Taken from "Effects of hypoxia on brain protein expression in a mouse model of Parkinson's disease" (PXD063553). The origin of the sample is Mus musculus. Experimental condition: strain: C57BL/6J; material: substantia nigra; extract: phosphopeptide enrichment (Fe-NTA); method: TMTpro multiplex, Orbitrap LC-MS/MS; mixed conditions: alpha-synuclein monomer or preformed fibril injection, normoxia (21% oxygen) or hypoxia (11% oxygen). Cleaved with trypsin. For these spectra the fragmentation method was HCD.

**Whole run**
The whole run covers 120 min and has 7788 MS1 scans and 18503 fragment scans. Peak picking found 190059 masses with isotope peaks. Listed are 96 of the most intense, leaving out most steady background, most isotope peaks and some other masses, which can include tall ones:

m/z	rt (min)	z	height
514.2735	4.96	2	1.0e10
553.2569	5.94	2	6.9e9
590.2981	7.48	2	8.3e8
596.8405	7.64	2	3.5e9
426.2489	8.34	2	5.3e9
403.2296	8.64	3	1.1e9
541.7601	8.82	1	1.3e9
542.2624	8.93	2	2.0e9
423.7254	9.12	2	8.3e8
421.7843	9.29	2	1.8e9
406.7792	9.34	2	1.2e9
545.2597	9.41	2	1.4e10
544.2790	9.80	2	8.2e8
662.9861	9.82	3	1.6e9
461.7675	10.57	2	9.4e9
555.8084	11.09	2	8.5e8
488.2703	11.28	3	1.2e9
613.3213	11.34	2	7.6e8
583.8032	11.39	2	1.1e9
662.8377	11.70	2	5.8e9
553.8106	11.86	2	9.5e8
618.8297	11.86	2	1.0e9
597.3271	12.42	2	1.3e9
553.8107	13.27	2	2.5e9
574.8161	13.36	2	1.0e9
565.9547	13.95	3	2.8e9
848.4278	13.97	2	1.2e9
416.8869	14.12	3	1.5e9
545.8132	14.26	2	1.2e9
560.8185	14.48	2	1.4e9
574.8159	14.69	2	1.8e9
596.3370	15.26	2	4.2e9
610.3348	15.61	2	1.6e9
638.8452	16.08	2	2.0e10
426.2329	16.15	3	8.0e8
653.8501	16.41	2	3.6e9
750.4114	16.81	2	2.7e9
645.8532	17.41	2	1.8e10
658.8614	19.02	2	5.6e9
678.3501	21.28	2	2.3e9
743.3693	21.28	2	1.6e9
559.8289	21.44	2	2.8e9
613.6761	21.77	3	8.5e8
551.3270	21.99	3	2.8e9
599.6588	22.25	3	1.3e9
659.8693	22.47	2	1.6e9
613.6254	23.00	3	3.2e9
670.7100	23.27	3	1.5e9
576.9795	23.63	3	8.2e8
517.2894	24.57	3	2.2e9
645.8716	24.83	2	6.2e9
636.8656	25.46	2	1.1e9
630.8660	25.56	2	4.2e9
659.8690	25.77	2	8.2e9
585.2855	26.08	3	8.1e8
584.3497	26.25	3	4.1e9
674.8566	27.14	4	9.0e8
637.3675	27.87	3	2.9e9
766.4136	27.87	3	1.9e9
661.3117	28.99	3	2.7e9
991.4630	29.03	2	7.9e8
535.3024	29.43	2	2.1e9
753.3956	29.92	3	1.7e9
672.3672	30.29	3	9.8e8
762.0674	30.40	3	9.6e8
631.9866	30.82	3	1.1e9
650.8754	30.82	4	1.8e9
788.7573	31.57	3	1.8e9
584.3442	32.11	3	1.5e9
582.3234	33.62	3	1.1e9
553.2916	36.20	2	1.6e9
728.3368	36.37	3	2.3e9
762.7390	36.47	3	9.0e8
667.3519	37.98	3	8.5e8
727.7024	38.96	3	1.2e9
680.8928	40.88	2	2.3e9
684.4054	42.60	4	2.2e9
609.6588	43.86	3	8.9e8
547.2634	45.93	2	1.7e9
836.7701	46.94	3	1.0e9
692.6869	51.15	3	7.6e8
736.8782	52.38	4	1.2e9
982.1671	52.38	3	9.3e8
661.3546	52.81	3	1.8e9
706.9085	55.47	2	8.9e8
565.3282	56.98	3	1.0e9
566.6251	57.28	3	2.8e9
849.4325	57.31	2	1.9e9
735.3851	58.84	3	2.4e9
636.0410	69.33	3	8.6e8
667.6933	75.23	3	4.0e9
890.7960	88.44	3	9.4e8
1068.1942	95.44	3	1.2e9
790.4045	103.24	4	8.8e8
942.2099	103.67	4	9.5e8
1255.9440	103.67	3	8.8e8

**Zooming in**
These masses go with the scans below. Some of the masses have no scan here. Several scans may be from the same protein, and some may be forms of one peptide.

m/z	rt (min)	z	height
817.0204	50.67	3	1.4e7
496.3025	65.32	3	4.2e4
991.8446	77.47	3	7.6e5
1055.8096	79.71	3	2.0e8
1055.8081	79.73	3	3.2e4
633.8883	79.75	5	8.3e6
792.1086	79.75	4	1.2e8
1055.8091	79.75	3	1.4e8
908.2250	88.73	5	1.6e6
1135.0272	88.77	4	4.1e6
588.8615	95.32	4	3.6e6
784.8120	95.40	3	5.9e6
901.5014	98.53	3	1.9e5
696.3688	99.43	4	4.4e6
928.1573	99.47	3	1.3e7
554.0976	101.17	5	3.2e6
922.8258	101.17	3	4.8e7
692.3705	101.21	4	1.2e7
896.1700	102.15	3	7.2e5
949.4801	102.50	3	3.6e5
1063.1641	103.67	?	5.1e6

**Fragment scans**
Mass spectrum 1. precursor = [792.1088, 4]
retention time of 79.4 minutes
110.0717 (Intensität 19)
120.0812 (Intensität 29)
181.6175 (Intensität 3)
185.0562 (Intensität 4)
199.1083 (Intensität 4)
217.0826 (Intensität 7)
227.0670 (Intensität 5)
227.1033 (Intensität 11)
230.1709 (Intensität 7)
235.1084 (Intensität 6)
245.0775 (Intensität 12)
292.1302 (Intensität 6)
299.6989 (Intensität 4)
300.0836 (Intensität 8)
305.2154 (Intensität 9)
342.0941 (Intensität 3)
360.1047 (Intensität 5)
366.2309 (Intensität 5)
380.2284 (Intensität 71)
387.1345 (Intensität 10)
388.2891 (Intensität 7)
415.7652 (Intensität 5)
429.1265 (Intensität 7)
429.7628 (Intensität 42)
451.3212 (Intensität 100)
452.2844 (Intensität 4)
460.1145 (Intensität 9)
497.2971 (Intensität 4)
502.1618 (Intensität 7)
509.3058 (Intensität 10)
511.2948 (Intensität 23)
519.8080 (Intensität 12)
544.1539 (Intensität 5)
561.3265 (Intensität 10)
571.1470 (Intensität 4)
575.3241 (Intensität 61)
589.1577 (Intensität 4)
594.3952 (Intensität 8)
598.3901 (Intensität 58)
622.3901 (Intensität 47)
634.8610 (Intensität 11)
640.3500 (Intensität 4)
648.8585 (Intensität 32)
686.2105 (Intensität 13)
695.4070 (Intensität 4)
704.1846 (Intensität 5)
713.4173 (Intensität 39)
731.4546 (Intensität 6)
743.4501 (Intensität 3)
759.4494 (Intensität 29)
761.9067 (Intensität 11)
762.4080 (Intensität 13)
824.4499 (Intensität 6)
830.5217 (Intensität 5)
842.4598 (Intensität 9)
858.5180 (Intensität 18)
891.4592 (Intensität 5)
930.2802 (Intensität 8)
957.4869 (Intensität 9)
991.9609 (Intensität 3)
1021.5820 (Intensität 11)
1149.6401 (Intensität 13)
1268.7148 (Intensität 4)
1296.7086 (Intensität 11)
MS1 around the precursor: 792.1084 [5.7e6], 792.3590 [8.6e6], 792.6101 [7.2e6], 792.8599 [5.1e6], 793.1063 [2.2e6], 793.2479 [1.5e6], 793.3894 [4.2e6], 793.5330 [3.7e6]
Fragment matches: 451.3212 -> y1 +K[TMTpro], 598.3901 -> y2 +F, 299.6989 -> y2++, 713.4173 -> y3 +D, 842.4598 -> y4 +E, 957.4869 -> y5 +D, 452.2844 -> b1 +[TMTpro]-F, 509.3058 -> b2 +G, 622.3901 -> b3 +I, 759.4494 -> b4 +H, 380.2284 -> b4++, 858.5180 -> b5 +V, 429.7628 -> b5++, 1021.5820 -> b6 +Y, 511.2948 -> b6++, 1149.6401 -> b7 +Q, 575.3241 -> b7++, 1296.7086 -> b8 +F, 648.8585 -> b8++, 761.9067 -> b10++ +PE, 695.4070 -> y3-H2O, 824.4499 -> y4-H2O, 640.3500 -> b8-NH3++, 594.3952 -> a3, 731.4546 -> a4, 830.5217 -> a5, 1268.7148 -> a8, 199.1083 -> internal PE-CO, 217.0826 -> internal DE-CO, 227.0670 -> internal DE-H2O, 227.1033 -> internal PE, 245.0775 -> internal DE, 292.1302 -> internal YQ, 342.0941 -> internal DED-H2O, 360.1047 -> internal DED, 387.1345 -> internal PEC[Carbamidomethyl], 502.1618 -> internal PEC[Carbamidomethyl]D, 110.0717 -> H immonium, 120.0812 -> F immonium, 305.2154 -> whole tag, 762.4080 -> b10++ isotope
Match: [TMTpro]-FGIHVYQFPEC[Carbamidomethyl]DS[Phospho]DEDEDFK[TMTpro] (secure, 99%)
Protein: Septin-5 (Septin5, Q9Z2Q6)

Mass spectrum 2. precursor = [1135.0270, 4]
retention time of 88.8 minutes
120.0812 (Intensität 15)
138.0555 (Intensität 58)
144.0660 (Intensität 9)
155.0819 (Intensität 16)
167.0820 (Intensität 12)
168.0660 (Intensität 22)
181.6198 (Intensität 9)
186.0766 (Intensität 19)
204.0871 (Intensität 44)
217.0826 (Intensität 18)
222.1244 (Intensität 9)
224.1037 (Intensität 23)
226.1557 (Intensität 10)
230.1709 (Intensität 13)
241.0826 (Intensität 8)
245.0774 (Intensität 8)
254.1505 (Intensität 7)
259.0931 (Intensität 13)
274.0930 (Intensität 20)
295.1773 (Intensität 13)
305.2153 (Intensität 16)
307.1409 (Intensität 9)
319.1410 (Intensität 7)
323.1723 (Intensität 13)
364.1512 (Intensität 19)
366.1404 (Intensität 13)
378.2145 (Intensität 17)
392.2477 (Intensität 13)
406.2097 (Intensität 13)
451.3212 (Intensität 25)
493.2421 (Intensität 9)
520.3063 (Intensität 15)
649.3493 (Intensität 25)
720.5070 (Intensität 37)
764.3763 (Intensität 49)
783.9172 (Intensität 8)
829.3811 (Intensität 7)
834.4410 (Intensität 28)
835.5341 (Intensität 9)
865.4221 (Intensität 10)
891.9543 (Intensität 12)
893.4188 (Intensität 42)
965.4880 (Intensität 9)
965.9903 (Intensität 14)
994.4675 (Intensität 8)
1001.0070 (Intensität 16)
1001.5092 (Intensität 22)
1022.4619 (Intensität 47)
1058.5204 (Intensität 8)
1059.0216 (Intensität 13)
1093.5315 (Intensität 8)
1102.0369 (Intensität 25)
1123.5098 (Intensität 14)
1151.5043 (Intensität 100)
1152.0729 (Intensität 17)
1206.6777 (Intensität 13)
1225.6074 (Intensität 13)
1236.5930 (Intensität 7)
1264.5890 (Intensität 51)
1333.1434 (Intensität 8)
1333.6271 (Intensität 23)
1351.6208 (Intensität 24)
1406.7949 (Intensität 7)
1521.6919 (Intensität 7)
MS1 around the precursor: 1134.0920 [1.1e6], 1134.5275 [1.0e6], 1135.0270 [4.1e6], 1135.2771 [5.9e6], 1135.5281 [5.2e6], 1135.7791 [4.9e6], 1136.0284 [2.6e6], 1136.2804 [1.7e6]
Fragment matches: 451.3212 -> y1 +K[TMTpro], 720.5070 -> y3 +LR, 835.5341 -> y4 +D, 1206.6777 -> y7 +NQE, 1406.7949 -> y9 +SL, 783.9172 -> y10++ +C[Carbamidomethyl], 834.4410 -> y11++ +T, 891.9543 -> y12++ +D, 965.4880 -> y13++ +F, 1001.0070 -> y14++ +A, 1058.5204 -> y15++ +D, 1102.0369 -> y16++ +S, 1333.1434 -> y20++, 392.2477 -> b1 +[TMTpro]-S, 520.3063 -> b2 +Q, 649.3493 -> b3 +E, 764.3763 -> b4 +D, 893.4188 -> b5 +E, 1022.4619 -> b6 +E, 1151.5043 -> b7 +E, 1264.5890 -> b8 +I, 1351.6208 -> b9 +S, 1093.5315 -> y16-NH3++, 1521.6919 -> b11-H3PO4, 865.4221 -> a5, 994.4675 -> a6, 1123.5098 -> a7, 1236.5930 -> a8, 155.0819 -> internal PG, 217.0826 -> internal SE, 241.0826 -> internal EE-H2O, 245.0774 -> internal ED, 254.1505 -> internal PGV, 259.0931 -> internal EE, 364.1512 -> internal SEF, 120.0812 -> F immonium, 305.2153 -> whole tag, 965.9903 -> y13++ isotope, 1001.5092 -> y14++ isotope, 1059.0216 -> y15++ isotope
Match: [TMTpro]-SQEDEEEISTS[Phospho]PGVSEFVSDAFDTC[Carbamidomethyl]SLNQEDLRK[TMTpro] (probable, 90%)
Protein: Synapse-associated protein 1 (Syap1, Q9D5V6)

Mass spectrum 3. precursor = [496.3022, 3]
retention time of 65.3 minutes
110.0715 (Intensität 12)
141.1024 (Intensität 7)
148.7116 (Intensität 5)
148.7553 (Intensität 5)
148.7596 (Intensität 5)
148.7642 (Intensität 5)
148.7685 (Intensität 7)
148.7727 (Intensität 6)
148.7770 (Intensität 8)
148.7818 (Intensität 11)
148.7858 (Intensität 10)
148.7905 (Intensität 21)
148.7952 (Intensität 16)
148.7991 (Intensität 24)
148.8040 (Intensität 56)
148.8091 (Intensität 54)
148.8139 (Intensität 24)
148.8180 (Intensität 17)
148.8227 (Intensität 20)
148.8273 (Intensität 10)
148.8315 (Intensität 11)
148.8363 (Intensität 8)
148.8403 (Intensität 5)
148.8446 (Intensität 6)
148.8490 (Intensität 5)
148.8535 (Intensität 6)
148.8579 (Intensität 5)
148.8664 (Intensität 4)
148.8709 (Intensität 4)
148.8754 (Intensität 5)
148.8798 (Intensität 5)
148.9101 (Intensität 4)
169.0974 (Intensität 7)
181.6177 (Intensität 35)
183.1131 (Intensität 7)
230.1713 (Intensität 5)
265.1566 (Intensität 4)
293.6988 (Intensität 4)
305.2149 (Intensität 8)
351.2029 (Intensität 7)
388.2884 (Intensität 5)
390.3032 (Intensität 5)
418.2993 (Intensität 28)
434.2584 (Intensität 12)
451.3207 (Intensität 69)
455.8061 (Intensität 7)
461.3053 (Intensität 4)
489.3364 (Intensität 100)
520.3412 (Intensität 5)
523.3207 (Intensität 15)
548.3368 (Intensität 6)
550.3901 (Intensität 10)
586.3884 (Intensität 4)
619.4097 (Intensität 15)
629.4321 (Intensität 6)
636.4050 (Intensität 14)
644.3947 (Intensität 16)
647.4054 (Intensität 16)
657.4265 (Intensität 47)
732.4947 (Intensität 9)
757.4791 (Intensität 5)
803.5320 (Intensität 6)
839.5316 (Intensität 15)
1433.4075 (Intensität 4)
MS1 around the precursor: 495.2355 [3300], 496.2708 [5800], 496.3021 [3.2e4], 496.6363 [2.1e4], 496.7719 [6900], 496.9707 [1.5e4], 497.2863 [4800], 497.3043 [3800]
Fragment matches: 451.3207 -> y1 +K[TMTpro], 550.3901 -> y2 +V, 418.2993 -> b1 +[TMTpro]-L, 489.3364 -> b2 +A, 586.3884 -> b3 +P, 657.4265 -> b4 +A, 619.4097 -> y3-H3PO4, 732.4947 -> y4-H3PO4, 803.5320 -> y5-H3PO4, 839.5316 -> b6-H3PO4, 390.3032 -> a1, 629.4321 -> a4, 305.2149 -> whole tag
Match: [TMTpro]-LAPALS[Phospho]VK[TMTpro] (secure, 99%)
Protein: Transaldolase (Taldo1, Q93092)

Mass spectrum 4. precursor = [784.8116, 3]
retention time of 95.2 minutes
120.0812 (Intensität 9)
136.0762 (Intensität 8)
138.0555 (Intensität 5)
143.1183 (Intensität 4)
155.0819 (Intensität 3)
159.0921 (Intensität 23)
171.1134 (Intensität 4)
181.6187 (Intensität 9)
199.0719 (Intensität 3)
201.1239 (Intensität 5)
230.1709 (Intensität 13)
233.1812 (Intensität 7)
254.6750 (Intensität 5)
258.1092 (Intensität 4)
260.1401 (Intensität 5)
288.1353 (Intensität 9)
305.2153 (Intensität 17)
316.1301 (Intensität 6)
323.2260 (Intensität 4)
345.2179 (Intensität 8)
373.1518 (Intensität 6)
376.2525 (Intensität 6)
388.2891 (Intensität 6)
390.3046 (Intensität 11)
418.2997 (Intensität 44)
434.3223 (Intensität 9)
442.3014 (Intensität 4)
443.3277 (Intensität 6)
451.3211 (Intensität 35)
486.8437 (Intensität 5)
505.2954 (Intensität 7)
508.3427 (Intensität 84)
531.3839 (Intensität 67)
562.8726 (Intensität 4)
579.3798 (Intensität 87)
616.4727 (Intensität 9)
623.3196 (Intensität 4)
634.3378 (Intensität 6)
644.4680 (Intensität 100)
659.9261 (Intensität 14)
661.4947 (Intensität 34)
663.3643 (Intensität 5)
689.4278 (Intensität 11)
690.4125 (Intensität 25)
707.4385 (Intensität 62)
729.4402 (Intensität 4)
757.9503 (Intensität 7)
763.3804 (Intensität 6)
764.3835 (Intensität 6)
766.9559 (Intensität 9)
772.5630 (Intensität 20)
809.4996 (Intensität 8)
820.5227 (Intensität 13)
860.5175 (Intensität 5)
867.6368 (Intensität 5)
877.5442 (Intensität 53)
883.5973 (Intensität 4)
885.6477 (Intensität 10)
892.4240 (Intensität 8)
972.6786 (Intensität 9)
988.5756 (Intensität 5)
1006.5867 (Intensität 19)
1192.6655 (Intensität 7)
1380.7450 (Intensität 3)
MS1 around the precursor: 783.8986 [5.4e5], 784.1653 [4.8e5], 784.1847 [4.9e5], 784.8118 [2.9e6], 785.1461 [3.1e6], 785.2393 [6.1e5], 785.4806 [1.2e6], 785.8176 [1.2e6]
Fragment matches: 451.3211 -> y1 +K[TMTpro], 508.3427 -> y2 +G, 254.6750 -> y2++, 579.3798 -> y3 +A, 707.4385 -> y4 +Q, 820.5227 -> y5 +I, 877.5442 -> y6 +G, 1006.5867 -> y7 +E, 1192.6655 -> y8 +W, 1380.7450 -> y10 +ST, 772.5630 -> b4, 885.6477 -> b5 +L, 443.3277 -> b5++, 972.6786 -> b6 +S, 486.8437 -> b6++, 766.9559 -> b11++, 689.4278 -> y4-H2O, 690.4125 -> y4-NH3, 860.5175 -> y6-NH3, 988.5756 -> y7-H2O, 867.6368 -> b5-H2O, 434.3223 -> b5-H2O++, 729.4402 -> b10-H2O++, 757.9503 -> b11-H2O++, 143.1183 -> internal GI-CO, 171.1134 -> internal GI, 201.1239 -> internal LS, 260.1401 -> internal TW-CO, 288.1353 -> internal TW, 316.1301 -> internal WE, 373.1518 -> internal WEG, 159.0921 -> W immonium, 305.2153 -> whole tag
Match: ILIK[TMTpro]LSSTWEGIQAGK[TMTpro] (secure, 99%)
Protein: Transaldolase (Taldo1, Q93092)

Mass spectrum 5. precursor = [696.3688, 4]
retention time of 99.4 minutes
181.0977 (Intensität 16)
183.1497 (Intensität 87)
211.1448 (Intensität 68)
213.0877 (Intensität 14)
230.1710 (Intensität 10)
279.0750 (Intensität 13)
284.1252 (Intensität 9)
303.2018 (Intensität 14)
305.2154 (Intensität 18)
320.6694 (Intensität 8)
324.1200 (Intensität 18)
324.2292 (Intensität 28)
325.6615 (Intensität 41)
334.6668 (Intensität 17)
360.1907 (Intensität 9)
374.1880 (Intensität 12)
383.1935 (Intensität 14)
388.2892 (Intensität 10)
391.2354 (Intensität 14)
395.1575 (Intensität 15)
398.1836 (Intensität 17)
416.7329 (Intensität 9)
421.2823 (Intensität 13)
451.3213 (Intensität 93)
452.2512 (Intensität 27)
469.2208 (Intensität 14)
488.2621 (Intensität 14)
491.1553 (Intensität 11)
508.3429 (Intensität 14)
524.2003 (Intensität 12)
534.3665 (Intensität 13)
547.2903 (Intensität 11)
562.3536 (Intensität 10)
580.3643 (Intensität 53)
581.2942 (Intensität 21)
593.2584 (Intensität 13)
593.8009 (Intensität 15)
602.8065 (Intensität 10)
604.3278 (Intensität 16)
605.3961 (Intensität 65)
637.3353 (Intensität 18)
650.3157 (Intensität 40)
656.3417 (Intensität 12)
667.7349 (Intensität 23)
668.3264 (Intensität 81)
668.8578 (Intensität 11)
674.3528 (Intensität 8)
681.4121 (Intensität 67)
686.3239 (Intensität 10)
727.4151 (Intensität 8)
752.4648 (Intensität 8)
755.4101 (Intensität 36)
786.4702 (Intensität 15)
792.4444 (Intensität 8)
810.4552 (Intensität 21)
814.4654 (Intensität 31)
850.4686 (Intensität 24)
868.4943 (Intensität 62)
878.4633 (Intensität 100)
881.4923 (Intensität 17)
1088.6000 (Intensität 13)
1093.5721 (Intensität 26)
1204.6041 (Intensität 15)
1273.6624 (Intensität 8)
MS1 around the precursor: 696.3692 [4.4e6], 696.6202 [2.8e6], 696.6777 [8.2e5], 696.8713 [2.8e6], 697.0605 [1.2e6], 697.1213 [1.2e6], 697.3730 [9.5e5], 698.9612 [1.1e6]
Fragment matches: 451.3213 -> y1 +K[TMTpro], 580.3643 -> y2 +E, 681.4121 -> y3 +T, 810.4552 -> y4 +E, 881.4923 -> y5 +A, 1093.5721 -> y7 +PD, 547.2903 -> y7++, 686.3239 -> y9++ +PT[Phospho], 452.2512 -> b1 +[TMTpro]-M[Oxidation], 581.2942 -> b2 +E, 668.3264 -> b3 +S, 878.4633 -> b5 +PI, 1088.6000 -> b7 +PI, 562.3536 -> y2-H2O, 792.4444 -> y4-H2O, 1273.6624 -> y9-H3PO4, 637.3353 -> y9-H3PO4++, 604.3278 -> b3-CH4SO, 650.3157 -> b3-H2O, 814.4654 -> b5-CH4SO, 850.4686 -> a5, 183.1497 -> internal PI-CO, 211.1448 -> internal PI, 213.0877 -> internal PD, 279.0750 -> internal PT[Phospho], 284.1252 -> internal PDA, 324.2292 -> internal IPI, 421.2823 -> internal PIPI, 491.1553 -> internal PT[Phospho]PD, 534.3665 -> internal PIPIL, 305.2154 -> whole tag
Match: [TMTpro]-M[Oxidation]ESPIPILPLPT[Phospho]PDAETEK[TMTpro] (secure, 99%)
Protein: Septin-5 (Septin5, Q9Z2Q6)
Probably co-isolated: [TMTpro]-MYGVLPWNAFPGK[TMTpro]/3 at m/z 696.73, with 508.3429 -> y2, 605.3961 -> y3, 656.3417 -> b3, 752.4648 -> y4, 755.4101 -> b4, 868.4943 -> b5

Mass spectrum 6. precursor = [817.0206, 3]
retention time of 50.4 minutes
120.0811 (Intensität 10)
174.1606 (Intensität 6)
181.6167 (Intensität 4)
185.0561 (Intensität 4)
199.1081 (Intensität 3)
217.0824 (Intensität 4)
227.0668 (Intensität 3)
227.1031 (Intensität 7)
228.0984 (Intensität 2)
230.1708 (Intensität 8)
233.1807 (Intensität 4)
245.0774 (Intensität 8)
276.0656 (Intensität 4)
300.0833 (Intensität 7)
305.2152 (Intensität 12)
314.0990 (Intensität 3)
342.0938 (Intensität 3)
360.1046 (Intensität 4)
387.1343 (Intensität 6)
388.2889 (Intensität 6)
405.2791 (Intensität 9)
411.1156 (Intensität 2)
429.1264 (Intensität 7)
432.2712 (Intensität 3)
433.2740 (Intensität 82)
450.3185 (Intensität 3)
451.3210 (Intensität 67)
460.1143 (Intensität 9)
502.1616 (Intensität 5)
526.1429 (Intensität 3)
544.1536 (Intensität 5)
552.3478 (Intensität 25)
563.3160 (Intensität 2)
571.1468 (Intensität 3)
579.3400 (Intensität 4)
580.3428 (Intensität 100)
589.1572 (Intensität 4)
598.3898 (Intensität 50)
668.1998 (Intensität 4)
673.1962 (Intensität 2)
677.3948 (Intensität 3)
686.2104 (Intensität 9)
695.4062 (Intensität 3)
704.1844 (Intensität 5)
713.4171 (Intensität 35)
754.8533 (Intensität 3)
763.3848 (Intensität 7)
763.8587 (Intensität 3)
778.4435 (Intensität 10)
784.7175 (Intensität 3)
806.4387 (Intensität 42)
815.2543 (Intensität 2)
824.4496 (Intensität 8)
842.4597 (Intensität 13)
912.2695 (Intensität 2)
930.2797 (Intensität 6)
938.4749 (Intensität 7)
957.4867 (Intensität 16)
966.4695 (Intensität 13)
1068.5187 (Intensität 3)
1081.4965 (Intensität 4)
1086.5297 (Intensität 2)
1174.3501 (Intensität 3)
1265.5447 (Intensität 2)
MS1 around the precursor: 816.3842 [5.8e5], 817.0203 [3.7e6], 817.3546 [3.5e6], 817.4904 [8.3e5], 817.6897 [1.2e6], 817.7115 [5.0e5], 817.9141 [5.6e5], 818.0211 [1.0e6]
Compared with scan 1, this peptide measures about 716.37 Da lighter. The peaks in common include that scan's y1, y2, y3, y4 and y5. Moved by the same mass: scan 1's b7 to 433.2740 (b1 here), b8 to 580.3428 (b2 here).
Fragment matches: 451.3210 -> y1 +K[TMTpro], 598.3898 -> y2 +F, 713.4171 -> y3 +D, 842.4597 -> y4 +E, 957.4867 -> y5 +D, 1086.5297 -> y6 +E, 433.2740 -> b1 +[TMTpro]-Q, 580.3428 -> b2 +F, 677.3948 -> b3 +P, 806.4387 -> b4 +E, 966.4695 -> b5 +C[Carbamidomethyl], 1081.4965 -> b6 +D, 695.4062 -> y3-H2O, 824.4496 -> y4-H2O, 1068.5187 -> y6-H2O, 563.3160 -> b2-NH3, 1265.5447 -> b8-H3PO4, 405.2791 -> a1, 552.3478 -> a2, 778.4435 -> a4, 938.4749 -> a5, 199.1081 -> internal PE-CO, 217.0824 -> internal DE-CO, 227.0668 -> internal DE-H2O, 227.1031 -> internal PE, 245.0774 -> internal DE, 276.0656 -> internal C[Carbamidomethyl]D, 342.0938 -> internal DED-H2O, 360.1046 -> internal DED, 387.1343 -> internal PEC[Carbamidomethyl], 502.1616 -> internal PEC[Carbamidomethyl]D, 120.0811 -> F immonium, 305.2152 -> whole tag
Match: [TMTpro]-QFPEC[Carbamidomethyl]DS[Phospho]DEDEDFK[TMTpro] (secure, 99%)
Protein: Septin-5 (Septin5, Q9Z2Q6)

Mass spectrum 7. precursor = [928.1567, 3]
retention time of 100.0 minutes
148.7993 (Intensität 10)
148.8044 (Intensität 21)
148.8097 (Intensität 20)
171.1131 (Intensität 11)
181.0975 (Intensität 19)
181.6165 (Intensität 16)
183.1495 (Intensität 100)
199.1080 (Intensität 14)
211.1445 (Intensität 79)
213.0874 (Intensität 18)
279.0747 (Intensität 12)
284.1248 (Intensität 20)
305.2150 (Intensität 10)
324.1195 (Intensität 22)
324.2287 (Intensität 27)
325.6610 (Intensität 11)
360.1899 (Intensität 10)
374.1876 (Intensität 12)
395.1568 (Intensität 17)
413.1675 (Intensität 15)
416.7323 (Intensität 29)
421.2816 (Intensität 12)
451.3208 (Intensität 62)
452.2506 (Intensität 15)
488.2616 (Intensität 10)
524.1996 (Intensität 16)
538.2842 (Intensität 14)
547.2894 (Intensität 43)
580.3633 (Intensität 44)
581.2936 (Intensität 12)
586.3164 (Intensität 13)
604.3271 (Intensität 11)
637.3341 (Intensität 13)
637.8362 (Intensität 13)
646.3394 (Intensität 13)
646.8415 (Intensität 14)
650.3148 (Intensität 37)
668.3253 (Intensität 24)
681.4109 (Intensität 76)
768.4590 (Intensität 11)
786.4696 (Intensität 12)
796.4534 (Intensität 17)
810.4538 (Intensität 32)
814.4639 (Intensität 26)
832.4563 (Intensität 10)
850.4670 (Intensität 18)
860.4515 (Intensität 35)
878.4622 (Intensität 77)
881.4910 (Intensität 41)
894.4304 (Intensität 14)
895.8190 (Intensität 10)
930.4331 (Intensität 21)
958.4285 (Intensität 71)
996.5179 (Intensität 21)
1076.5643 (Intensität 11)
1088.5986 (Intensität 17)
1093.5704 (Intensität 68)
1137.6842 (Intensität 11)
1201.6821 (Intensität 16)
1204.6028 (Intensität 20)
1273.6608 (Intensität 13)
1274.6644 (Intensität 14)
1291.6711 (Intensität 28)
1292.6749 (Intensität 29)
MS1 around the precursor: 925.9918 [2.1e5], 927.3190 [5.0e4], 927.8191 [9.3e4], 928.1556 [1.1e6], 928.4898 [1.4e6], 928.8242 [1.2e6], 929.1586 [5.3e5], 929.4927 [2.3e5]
Same neutral mass as scan 5, at another charge. The peaks in common include scan 5's b7, y1, y2, y3, y4, y5, y7 and y7++.
Fragment matches: 451.3208 -> y1 +K[TMTpro], 580.3633 -> y2 +E, 681.4109 -> y3 +T, 810.4538 -> y4 +E, 881.4910 -> y5 +A, 996.5179 -> y6 +D, 1093.5704 -> y7 +P, 547.2894 -> y7++, 452.2506 -> b1 +[TMTpro]-M[Oxidation], 581.2936 -> b2 +E, 668.3253 -> b3 +S, 878.4622 -> b5 +PI, 1088.5986 -> b7 +PI, 1201.6821 -> b8 +L, 538.2842 -> y7-H2O++, 1273.6608 -> y9-H3PO4, 637.3341 -> y9-H3PO4++, 604.3271 -> b3-CH4SO, 650.3148 -> b3-H2O, 814.4639 -> b5-CH4SO, 860.4515 -> b5-H2O, 1137.6842 -> b8-CH4SO, 850.4670 -> a5, 183.1495 -> internal PI-CO, 211.1445 -> internal PI, 213.0874 -> internal PD, 279.0747 -> internal PT[Phospho], 284.1248 -> internal PDA, 324.2287 -> internal IPI, 413.1675 -> internal PDAE, 421.2816 -> internal PIPI, 305.2150 -> whole tag, 637.8362 -> y9-H3PO4++ isotope, 1274.6644 -> y9-H3PO4 isotope
Match: [TMTpro]-M[Oxidation]ESPIPILPLPT[Phospho]PDAETEK[TMTpro] (probable, 90%); else [TMTpro]-M[Oxidation]ES[Phospho]PIPILPLPTPDAETEK[TMTpro] (outside chance, 10%)
Protein: Septin-5 (Septin5, Q9Z2Q6)

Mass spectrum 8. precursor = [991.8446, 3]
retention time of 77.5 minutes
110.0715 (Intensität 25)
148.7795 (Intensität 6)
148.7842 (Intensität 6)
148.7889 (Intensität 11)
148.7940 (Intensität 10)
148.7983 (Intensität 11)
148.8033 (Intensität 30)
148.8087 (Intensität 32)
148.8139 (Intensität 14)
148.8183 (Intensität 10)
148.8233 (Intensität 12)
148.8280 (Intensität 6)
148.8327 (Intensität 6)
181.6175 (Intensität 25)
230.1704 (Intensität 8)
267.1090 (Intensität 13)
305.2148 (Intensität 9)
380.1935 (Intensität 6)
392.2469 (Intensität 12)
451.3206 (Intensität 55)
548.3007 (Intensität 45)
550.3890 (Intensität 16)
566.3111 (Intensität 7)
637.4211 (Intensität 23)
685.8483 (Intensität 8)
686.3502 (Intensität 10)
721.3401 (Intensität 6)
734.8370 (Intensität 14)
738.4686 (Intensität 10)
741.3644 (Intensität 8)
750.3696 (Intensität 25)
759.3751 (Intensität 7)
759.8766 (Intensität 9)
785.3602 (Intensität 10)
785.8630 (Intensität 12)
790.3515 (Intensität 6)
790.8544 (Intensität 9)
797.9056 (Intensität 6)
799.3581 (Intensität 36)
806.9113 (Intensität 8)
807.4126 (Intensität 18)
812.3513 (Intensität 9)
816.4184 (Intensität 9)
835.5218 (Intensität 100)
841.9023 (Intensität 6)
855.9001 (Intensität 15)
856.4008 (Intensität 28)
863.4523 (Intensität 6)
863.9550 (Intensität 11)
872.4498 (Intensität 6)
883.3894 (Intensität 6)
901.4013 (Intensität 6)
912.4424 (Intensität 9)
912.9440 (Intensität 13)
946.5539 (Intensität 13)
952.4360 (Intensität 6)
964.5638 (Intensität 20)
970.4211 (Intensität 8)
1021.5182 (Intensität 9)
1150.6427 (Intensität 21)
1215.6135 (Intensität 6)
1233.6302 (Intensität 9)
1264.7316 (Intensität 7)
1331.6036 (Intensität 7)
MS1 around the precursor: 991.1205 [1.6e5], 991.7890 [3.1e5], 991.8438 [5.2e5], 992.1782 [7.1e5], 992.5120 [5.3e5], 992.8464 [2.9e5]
Fragment matches: 451.3206 -> y1 +K[TMTpro], 550.3890 -> y2 +V, 637.4211 -> y3 +S, 738.4686 -> y4 +T, 835.5218 -> y5 +P, 964.5638 -> y6 +E, 1150.6427 -> y7 +W, 392.2469 -> b1 +[TMTpro]-S, 901.4013 -> b6, 1331.6036 -> b10, 734.8370 -> b11++ +H, 799.3581 -> b12++ +E, 855.9001 -> b13++ +L, 912.4424 -> b14++ +L, 946.5539 -> y6-H2O, 548.3007 -> b3-H3PO4, 812.3513 -> b5-H2O, 883.3894 -> b6-H2O, 970.4211 -> b7-H2O, 1233.6302 -> b10-H3PO4, 685.8483 -> b11-H3PO4++, 750.3696 -> b12-H3PO4++, 790.3515 -> b12-H2O++, 806.9113 -> b13-H3PO4++, 863.4523 -> b14-H3PO4++, 267.1090 -> internal EH, 380.1935 -> internal HEL, 110.0715 -> H immonium, 305.2148 -> whole tag, 686.3502 -> b11-H3PO4++ isotope, 790.8544 -> b12-H2O++ isotope, 856.4008 -> b13++ isotope, 863.9550 -> b14-H3PO4++ isotope, 912.9440 -> b14++ isotope
Match: [TMTpro]-SSS[Phospho]PSASLTEHELLWEPTSVK[TMTpro] (favoured, 80%); else [TMTpro]-SS[Phospho]SPSASLTEHELLWEPTSVK[TMTpro] (outside chance, 10%); else [TMTpro]-SSSPS[Phospho]ASLTEHELLWEPTSVK[TMTpro] (outside chance, 5%)
Protein: Nuclear receptor binding SET domain protein 2 (Nsd2, D3Z3E0)

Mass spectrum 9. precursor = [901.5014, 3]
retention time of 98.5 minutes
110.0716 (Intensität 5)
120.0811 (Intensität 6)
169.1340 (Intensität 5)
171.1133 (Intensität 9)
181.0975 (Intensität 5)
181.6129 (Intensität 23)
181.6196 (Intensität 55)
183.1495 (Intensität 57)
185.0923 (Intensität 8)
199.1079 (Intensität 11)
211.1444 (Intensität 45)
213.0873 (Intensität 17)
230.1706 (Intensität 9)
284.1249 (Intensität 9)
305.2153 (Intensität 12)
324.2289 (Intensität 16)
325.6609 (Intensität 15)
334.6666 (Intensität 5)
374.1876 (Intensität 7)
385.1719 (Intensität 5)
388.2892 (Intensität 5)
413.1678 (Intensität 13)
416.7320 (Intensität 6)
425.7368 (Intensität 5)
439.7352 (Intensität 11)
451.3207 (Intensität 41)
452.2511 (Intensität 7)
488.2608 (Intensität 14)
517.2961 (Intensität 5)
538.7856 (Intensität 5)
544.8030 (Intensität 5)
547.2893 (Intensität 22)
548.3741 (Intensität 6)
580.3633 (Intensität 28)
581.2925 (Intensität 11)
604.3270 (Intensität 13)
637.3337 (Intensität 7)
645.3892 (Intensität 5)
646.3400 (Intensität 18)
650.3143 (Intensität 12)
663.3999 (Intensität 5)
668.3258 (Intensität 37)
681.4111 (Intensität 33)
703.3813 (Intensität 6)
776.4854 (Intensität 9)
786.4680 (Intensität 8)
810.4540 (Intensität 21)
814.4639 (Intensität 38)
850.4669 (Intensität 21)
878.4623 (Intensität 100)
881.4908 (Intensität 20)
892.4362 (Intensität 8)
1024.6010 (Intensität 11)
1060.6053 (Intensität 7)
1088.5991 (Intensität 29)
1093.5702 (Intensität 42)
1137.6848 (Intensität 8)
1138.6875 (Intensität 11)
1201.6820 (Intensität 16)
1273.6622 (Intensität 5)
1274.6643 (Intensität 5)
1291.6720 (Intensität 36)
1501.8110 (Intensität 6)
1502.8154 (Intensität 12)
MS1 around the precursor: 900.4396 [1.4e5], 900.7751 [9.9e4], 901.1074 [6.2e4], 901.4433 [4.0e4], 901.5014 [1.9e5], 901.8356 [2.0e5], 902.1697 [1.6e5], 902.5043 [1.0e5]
Compared with scan 5, this peptide measures about 79.96 Da lighter. Recurring here: that scan's b7, y1, y2, y3, y4, y5, y7 and y7++. Moved by the same mass, divided by the ion's charge: scan 5's y9++ to 646.3400.
Fragment matches: 451.3207 -> y1 +K[TMTpro], 580.3633 -> y2 +E, 681.4111 -> y3 +T, 810.4540 -> y4 +E, 881.4908 -> y5 +A, 1093.5702 -> y7 +PD, 547.2893 -> y7++, 1291.6720 -> y9 +PT, 646.3400 -> y9++, 1501.8110 -> y11 +PL, 452.2511 -> b1 +[TMTpro]-M[Oxidation], 581.2925 -> b2 +E, 668.3258 -> b3 +S, 878.4623 -> b5 +PI, 1088.5991 -> b7 +PI, 1201.6820 -> b8 +L, 663.3999 -> y3-H2O, 1273.6622 -> y9-H2O, 637.3337 -> y9-H2O++, 517.2961 -> b2-CH4SO, 604.3270 -> b3-CH4SO, 650.3143 -> b3-H2O, 814.4639 -> b5-CH4SO, 1024.6010 -> b7-CH4SO, 1137.6848 -> b8-CH4SO, 850.4669 -> a5, 1060.6053 -> a7, 171.1133 -> internal PT-CO, 181.0975 -> internal PT-H2O, 183.1495 -> internal PI-CO, 185.0923 -> internal SP, 199.1079 -> internal PT, 211.1444 -> internal PI, 213.0873 -> internal PD, 284.1249 -> internal PDA, 324.2289 -> internal IPI, 385.1719 -> internal TPDA, 413.1678 -> internal PDAE, 305.2153 -> whole tag, 1138.6875 -> b8-CH4SO isotope, 1274.6643 -> y9-H2O isotope
Match: [TMTpro]-M[Oxidation]ESPIPILPLPTPDAETEK[TMTpro] (secure, 99%)
Protein: Septin-5 (Septin5, Q9Z2Q6)

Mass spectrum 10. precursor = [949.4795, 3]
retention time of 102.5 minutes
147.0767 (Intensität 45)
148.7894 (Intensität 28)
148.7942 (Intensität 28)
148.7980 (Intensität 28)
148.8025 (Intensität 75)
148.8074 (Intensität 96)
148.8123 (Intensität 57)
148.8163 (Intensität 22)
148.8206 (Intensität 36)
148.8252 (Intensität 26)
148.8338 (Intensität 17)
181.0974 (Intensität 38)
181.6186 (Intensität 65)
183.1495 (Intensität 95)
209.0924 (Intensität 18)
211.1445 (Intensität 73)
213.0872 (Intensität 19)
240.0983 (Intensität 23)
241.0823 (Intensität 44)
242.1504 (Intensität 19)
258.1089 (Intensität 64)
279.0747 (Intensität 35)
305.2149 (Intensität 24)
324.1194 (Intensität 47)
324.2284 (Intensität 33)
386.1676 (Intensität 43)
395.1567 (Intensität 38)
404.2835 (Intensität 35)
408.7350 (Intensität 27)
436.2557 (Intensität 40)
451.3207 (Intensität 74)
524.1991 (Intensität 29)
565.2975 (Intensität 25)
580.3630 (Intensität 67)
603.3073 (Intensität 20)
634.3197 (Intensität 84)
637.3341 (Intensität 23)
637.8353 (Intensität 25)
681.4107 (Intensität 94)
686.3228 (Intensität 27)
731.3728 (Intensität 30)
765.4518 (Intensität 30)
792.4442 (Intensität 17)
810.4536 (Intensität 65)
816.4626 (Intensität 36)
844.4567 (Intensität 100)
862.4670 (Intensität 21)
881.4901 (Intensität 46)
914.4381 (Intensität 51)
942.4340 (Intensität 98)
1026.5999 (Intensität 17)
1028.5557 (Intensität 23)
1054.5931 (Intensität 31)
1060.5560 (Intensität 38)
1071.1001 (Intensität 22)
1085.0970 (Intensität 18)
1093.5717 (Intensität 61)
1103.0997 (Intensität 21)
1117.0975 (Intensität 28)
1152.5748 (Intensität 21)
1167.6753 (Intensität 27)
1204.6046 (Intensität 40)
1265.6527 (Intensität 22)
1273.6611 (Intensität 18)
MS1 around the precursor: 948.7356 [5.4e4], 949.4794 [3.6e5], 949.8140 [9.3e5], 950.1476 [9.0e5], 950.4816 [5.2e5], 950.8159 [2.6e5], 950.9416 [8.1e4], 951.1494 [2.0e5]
Relative to scan 7, this peptide measures about 63.97 Da heavier. The peaks in common include scan 7's y1, y2, y3, y4, y5 and y7. Shifted by that mass: that scan's b5 to 942.4340, b7 to 1152.5748, b8 to 1265.6527.
Fragment matches: 451.3207 -> y1 +K[TMTpro], 580.3630 -> y2 +E, 681.4107 -> y3 +T, 810.4536 -> y4 +E, 881.4901 -> y5 +A, 1093.5717 -> y7 +PD, 686.3228 -> y9++ +PT[Phospho], 436.2557 -> b1 +[TMTpro]-M, 565.2975 -> b2 +E, 942.4340 -> b5 +S[Phospho]PI, 1152.5748 -> b7 +PI, 1265.6527 -> b8 +L, 792.4442 -> y4-H2O, 1273.6611 -> y9-H3PO4, 637.3341 -> y9-H3PO4++, 634.3197 -> b3-H3PO4, 731.3728 -> b4-H3PO4, 844.4567 -> b5-H3PO4, 1054.5931 -> b7-H3PO4, 1167.6753 -> b8-H3PO4, 914.4381 -> a5, 324.2284 -> internal IPI, 305.2149 -> whole tag, 637.8353 -> y9-H3PO4++ isotope
Match: [TMTpro]-MES[Phospho]PIPILPLPT[Phospho]PDAETEK[TMTpro] (secure, 99%)
Protein: Septin-5 (Septin5, Q9Z2Q6)

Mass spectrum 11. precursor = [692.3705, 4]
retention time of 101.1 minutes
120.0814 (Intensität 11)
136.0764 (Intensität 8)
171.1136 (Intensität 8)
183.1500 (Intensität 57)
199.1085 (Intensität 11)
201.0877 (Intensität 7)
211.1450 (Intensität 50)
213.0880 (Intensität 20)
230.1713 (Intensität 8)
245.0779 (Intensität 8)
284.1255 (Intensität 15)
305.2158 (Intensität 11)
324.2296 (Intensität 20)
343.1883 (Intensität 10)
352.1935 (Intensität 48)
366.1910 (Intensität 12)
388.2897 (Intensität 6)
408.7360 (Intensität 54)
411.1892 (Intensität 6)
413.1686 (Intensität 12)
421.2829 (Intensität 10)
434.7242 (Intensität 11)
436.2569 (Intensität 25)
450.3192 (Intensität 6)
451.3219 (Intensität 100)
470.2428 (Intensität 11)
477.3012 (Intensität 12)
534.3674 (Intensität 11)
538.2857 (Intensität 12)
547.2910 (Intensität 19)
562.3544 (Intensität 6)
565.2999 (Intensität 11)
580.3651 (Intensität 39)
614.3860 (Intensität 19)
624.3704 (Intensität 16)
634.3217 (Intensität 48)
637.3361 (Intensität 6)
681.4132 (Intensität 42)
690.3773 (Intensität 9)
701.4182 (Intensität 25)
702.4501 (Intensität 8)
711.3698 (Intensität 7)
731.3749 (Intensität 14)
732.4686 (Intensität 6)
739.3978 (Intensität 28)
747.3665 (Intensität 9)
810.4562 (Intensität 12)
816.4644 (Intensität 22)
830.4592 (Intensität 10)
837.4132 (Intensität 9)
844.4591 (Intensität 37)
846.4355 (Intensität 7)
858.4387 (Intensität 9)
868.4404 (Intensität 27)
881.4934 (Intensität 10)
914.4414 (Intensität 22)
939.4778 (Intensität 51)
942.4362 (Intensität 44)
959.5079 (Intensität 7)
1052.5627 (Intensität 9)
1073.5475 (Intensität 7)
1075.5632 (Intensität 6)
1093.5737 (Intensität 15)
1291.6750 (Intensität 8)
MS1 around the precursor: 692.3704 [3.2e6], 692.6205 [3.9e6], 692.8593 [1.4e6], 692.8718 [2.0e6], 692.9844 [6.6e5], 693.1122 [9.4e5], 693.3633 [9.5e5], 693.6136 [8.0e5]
Compared with scan 10, this peptide measures about 79.96 Da lighter. Shared peaks include scan 10's b2, b5, y1, y2, y3, y4, y5 and y7.
Fragment matches: 451.3219 -> y1 +K[TMTpro], 580.3651 -> y2 +E, 681.4132 -> y3 +T, 810.4562 -> y4 +E, 881.4934 -> y5 +A, 1093.5737 -> y7 +PD, 547.2910 -> y7++, 1291.6750 -> y9 +PT, 436.2569 -> b1 +[TMTpro]-M, 565.2999 -> b2 +E, 942.4362 -> b5 +S[Phospho]PI, 562.3544 -> y2-H2O, 1075.5632 -> y7-H2O, 538.2857 -> y7-H2O++, 637.3361 -> y9-H2O++, 634.3217 -> b3-H3PO4, 731.3749 -> b4-H3PO4, 844.4591 -> b5-H3PO4, 914.4414 -> a5, 284.1255 -> internal PDA, 324.2296 -> internal IPI, 411.1892 -> internal PTPD, 413.1686 -> internal PDAE, 421.2829 -> internal PIPI, 534.3674 -> internal PIPIL, 305.2158 -> whole tag
Match: [TMTpro]-MES[Phospho]PIPILPLPTPDAETEK[TMTpro] (secure, 99%)
Protein: Septin-5 (Septin5, Q9Z2Q6)

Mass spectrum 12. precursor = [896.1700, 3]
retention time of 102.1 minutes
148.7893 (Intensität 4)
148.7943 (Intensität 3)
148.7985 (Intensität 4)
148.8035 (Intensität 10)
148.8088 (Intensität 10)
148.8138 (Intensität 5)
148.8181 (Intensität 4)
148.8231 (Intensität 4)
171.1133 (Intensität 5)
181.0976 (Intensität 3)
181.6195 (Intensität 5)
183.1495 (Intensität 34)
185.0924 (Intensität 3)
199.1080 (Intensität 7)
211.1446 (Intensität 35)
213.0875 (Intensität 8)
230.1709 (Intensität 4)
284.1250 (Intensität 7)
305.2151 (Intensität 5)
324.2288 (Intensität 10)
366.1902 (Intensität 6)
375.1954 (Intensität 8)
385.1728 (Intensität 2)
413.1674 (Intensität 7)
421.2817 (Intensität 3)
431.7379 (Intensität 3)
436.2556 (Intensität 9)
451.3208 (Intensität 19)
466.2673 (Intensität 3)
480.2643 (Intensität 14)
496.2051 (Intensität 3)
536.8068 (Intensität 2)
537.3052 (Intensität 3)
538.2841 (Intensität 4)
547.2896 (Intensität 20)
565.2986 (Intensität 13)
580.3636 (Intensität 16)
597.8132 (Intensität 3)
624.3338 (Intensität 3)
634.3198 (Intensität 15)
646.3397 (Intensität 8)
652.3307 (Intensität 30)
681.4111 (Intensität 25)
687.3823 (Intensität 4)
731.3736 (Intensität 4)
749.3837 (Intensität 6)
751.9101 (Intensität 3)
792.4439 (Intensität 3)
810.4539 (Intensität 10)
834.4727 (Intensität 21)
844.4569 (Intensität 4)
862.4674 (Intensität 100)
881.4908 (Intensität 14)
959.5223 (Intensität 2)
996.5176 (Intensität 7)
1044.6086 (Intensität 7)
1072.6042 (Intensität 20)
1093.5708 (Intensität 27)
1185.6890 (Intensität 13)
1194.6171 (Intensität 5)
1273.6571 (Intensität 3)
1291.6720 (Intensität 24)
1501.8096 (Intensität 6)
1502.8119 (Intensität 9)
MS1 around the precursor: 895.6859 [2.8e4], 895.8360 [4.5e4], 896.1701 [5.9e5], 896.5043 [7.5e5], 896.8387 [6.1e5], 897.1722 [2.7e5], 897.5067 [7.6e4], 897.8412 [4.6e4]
Compared with scan 9, the neutral mass is about 15.99 Da lighter. Shared peaks include that scan's y3, y4, y5, y7, y7++, y9, y9++ and y11. Shifted by that mass: that scan's b1 to 436.2556, b2 to 565.2986, b3 to 652.3307, b5 to 862.4674, b7 to 1072.6042.
Fragment matches: 451.3208 -> y1 +K[TMTpro], 580.3636 -> y2 +E, 681.4111 -> y3 +T, 810.4539 -> y4 +E, 881.4908 -> y5 +A, 996.5176 -> y6 +D, 1093.5708 -> y7 +P, 547.2896 -> y7++, 1194.6171 -> y8 +T, 597.8132 -> y8++, 1291.6720 -> y9 +P, 646.3397 -> y9++, 1501.8096 -> y11 +PL, 436.2556 -> b1 +[TMTpro]-M, 565.2986 -> b2 +E, 652.3307 -> b3 +S, 749.3837 -> b4 +P, 862.4674 -> b5 +I, 959.5223 -> b6 +P, 1072.6042 -> b7 +I, 1185.6890 -> b8 +L, 792.4439 -> y4-H2O, 538.2841 -> y7-H2O++, 1273.6571 -> y9-H2O, 634.3198 -> b3-H2O, 731.3736 -> b4-H2O, 844.4569 -> b5-H2O, 537.3052 -> a2, 624.3338 -> a3, 834.4727 -> a5, 1044.6086 -> a7, 171.1133 -> internal PT-CO, 181.0976 -> internal PT-H2O, 183.1495 -> internal PI-CO, 185.0924 -> internal SP, 199.1080 -> internal PT, 211.1446 -> internal PI, 213.0875 -> internal PD, 284.1250 -> internal PDA, 324.2288 -> internal IPI, 385.1728 -> internal TPDA, 413.1674 -> internal PDAE, 421.2817 -> internal PIPI, 305.2151 -> whole tag, 1502.8119 -> y11 isotope
Match: [TMTpro]-MESPIPILPLPTPDAETEK[TMTpro] (secure, 99%)
Protein: Septin-5 (Septin5, Q9Z2Q6)

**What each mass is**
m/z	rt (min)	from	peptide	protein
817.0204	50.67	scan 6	[TMTpro]-QFPEC[Carbamidomethyl]DS[Phospho]DEDEDFK[TMTpro]	Septin5
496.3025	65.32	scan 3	[TMTpro]-LAPALS[Phospho]VK[TMTpro]	Taldo1
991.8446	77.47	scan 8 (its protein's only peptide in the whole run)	[TMTpro]-SSS[Phospho]PSASLTEHELLWEPTSVK[TMTpro] (site uncertain)	Nsd2 (rests on one peptide)
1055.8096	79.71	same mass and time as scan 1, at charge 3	[TMTpro]-FGIHVYQFPEC[Carbamidomethyl]DS[Phospho]DEDEDFK[TMTpro]	Septin5
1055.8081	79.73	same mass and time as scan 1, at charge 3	[TMTpro]-FGIHVYQFPEC[Carbamidomethyl]DS[Phospho]DEDEDFK[TMTpro]	Septin5
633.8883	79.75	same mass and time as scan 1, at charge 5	[TMTpro]-FGIHVYQFPEC[Carbamidomethyl]DS[Phospho]DEDEDFK[TMTpro]	Septin5
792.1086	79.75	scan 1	[TMTpro]-FGIHVYQFPEC[Carbamidomethyl]DS[Phospho]DEDEDFK[TMTpro]	Septin5
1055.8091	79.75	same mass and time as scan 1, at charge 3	[TMTpro]-FGIHVYQFPEC[Carbamidomethyl]DS[Phospho]DEDEDFK[TMTpro]	Septin5
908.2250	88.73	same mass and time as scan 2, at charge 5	[TMTpro]-SQEDEEEISTS[Phospho]PGVSEFVSDAFDTC[Carbamidomethyl]SLNQEDLRK[TMTpro]	Syap1
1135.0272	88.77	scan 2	[TMTpro]-SQEDEEEISTS[Phospho]PGVSEFVSDAFDTC[Carbamidomethyl]SLNQEDLRK[TMTpro]	Syap1
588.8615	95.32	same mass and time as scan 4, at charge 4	ILIK[TMTpro]LSSTWEGIQAGK[TMTpro]	Taldo1
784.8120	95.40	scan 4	ILIK[TMTpro]LSSTWEGIQAGK[TMTpro]	Taldo1
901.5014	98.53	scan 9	[TMTpro]-M[Oxidation]ESPIPILPLPTPDAETEK[TMTpro]	Septin5
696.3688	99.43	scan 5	[TMTpro]-M[Oxidation]ESPIPILPLPT[Phospho]PDAETEK[TMTpro]	Septin5
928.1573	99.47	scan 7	[TMTpro]-M[Oxidation]ESPIPILPLPT[Phospho]PDAETEK[TMTpro] (site uncertain)	Septin5
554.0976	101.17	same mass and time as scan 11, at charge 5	[TMTpro]-MES[Phospho]PIPILPLPTPDAETEK[TMTpro]	Septin5
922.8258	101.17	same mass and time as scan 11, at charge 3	[TMTpro]-MES[Phospho]PIPILPLPTPDAETEK[TMTpro]	Septin5
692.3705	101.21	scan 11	[TMTpro]-MES[Phospho]PIPILPLPTPDAETEK[TMTpro]	Septin5
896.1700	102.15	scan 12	[TMTpro]-MESPIPILPLPTPDAETEK[TMTpro]	Septin5
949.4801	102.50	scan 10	[TMTpro]-MES[Phospho]PIPILPLPT[Phospho]PDAETEK[TMTpro]	Septin5
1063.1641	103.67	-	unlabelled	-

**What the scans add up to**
- Scans 1, 5, 6, 7, 9, 10, 11 and 12: 3 peptides of Septin-5 (Septin5, Q9Z2Q6). These scans cover residues 213-232 and 325-343 of its 369 residues.
- Scans 3 and 4: 2 peptides of Transaldolase (Taldo1, Q93092). These scans cover residues 139-154 and 270-277 of its 337 residues.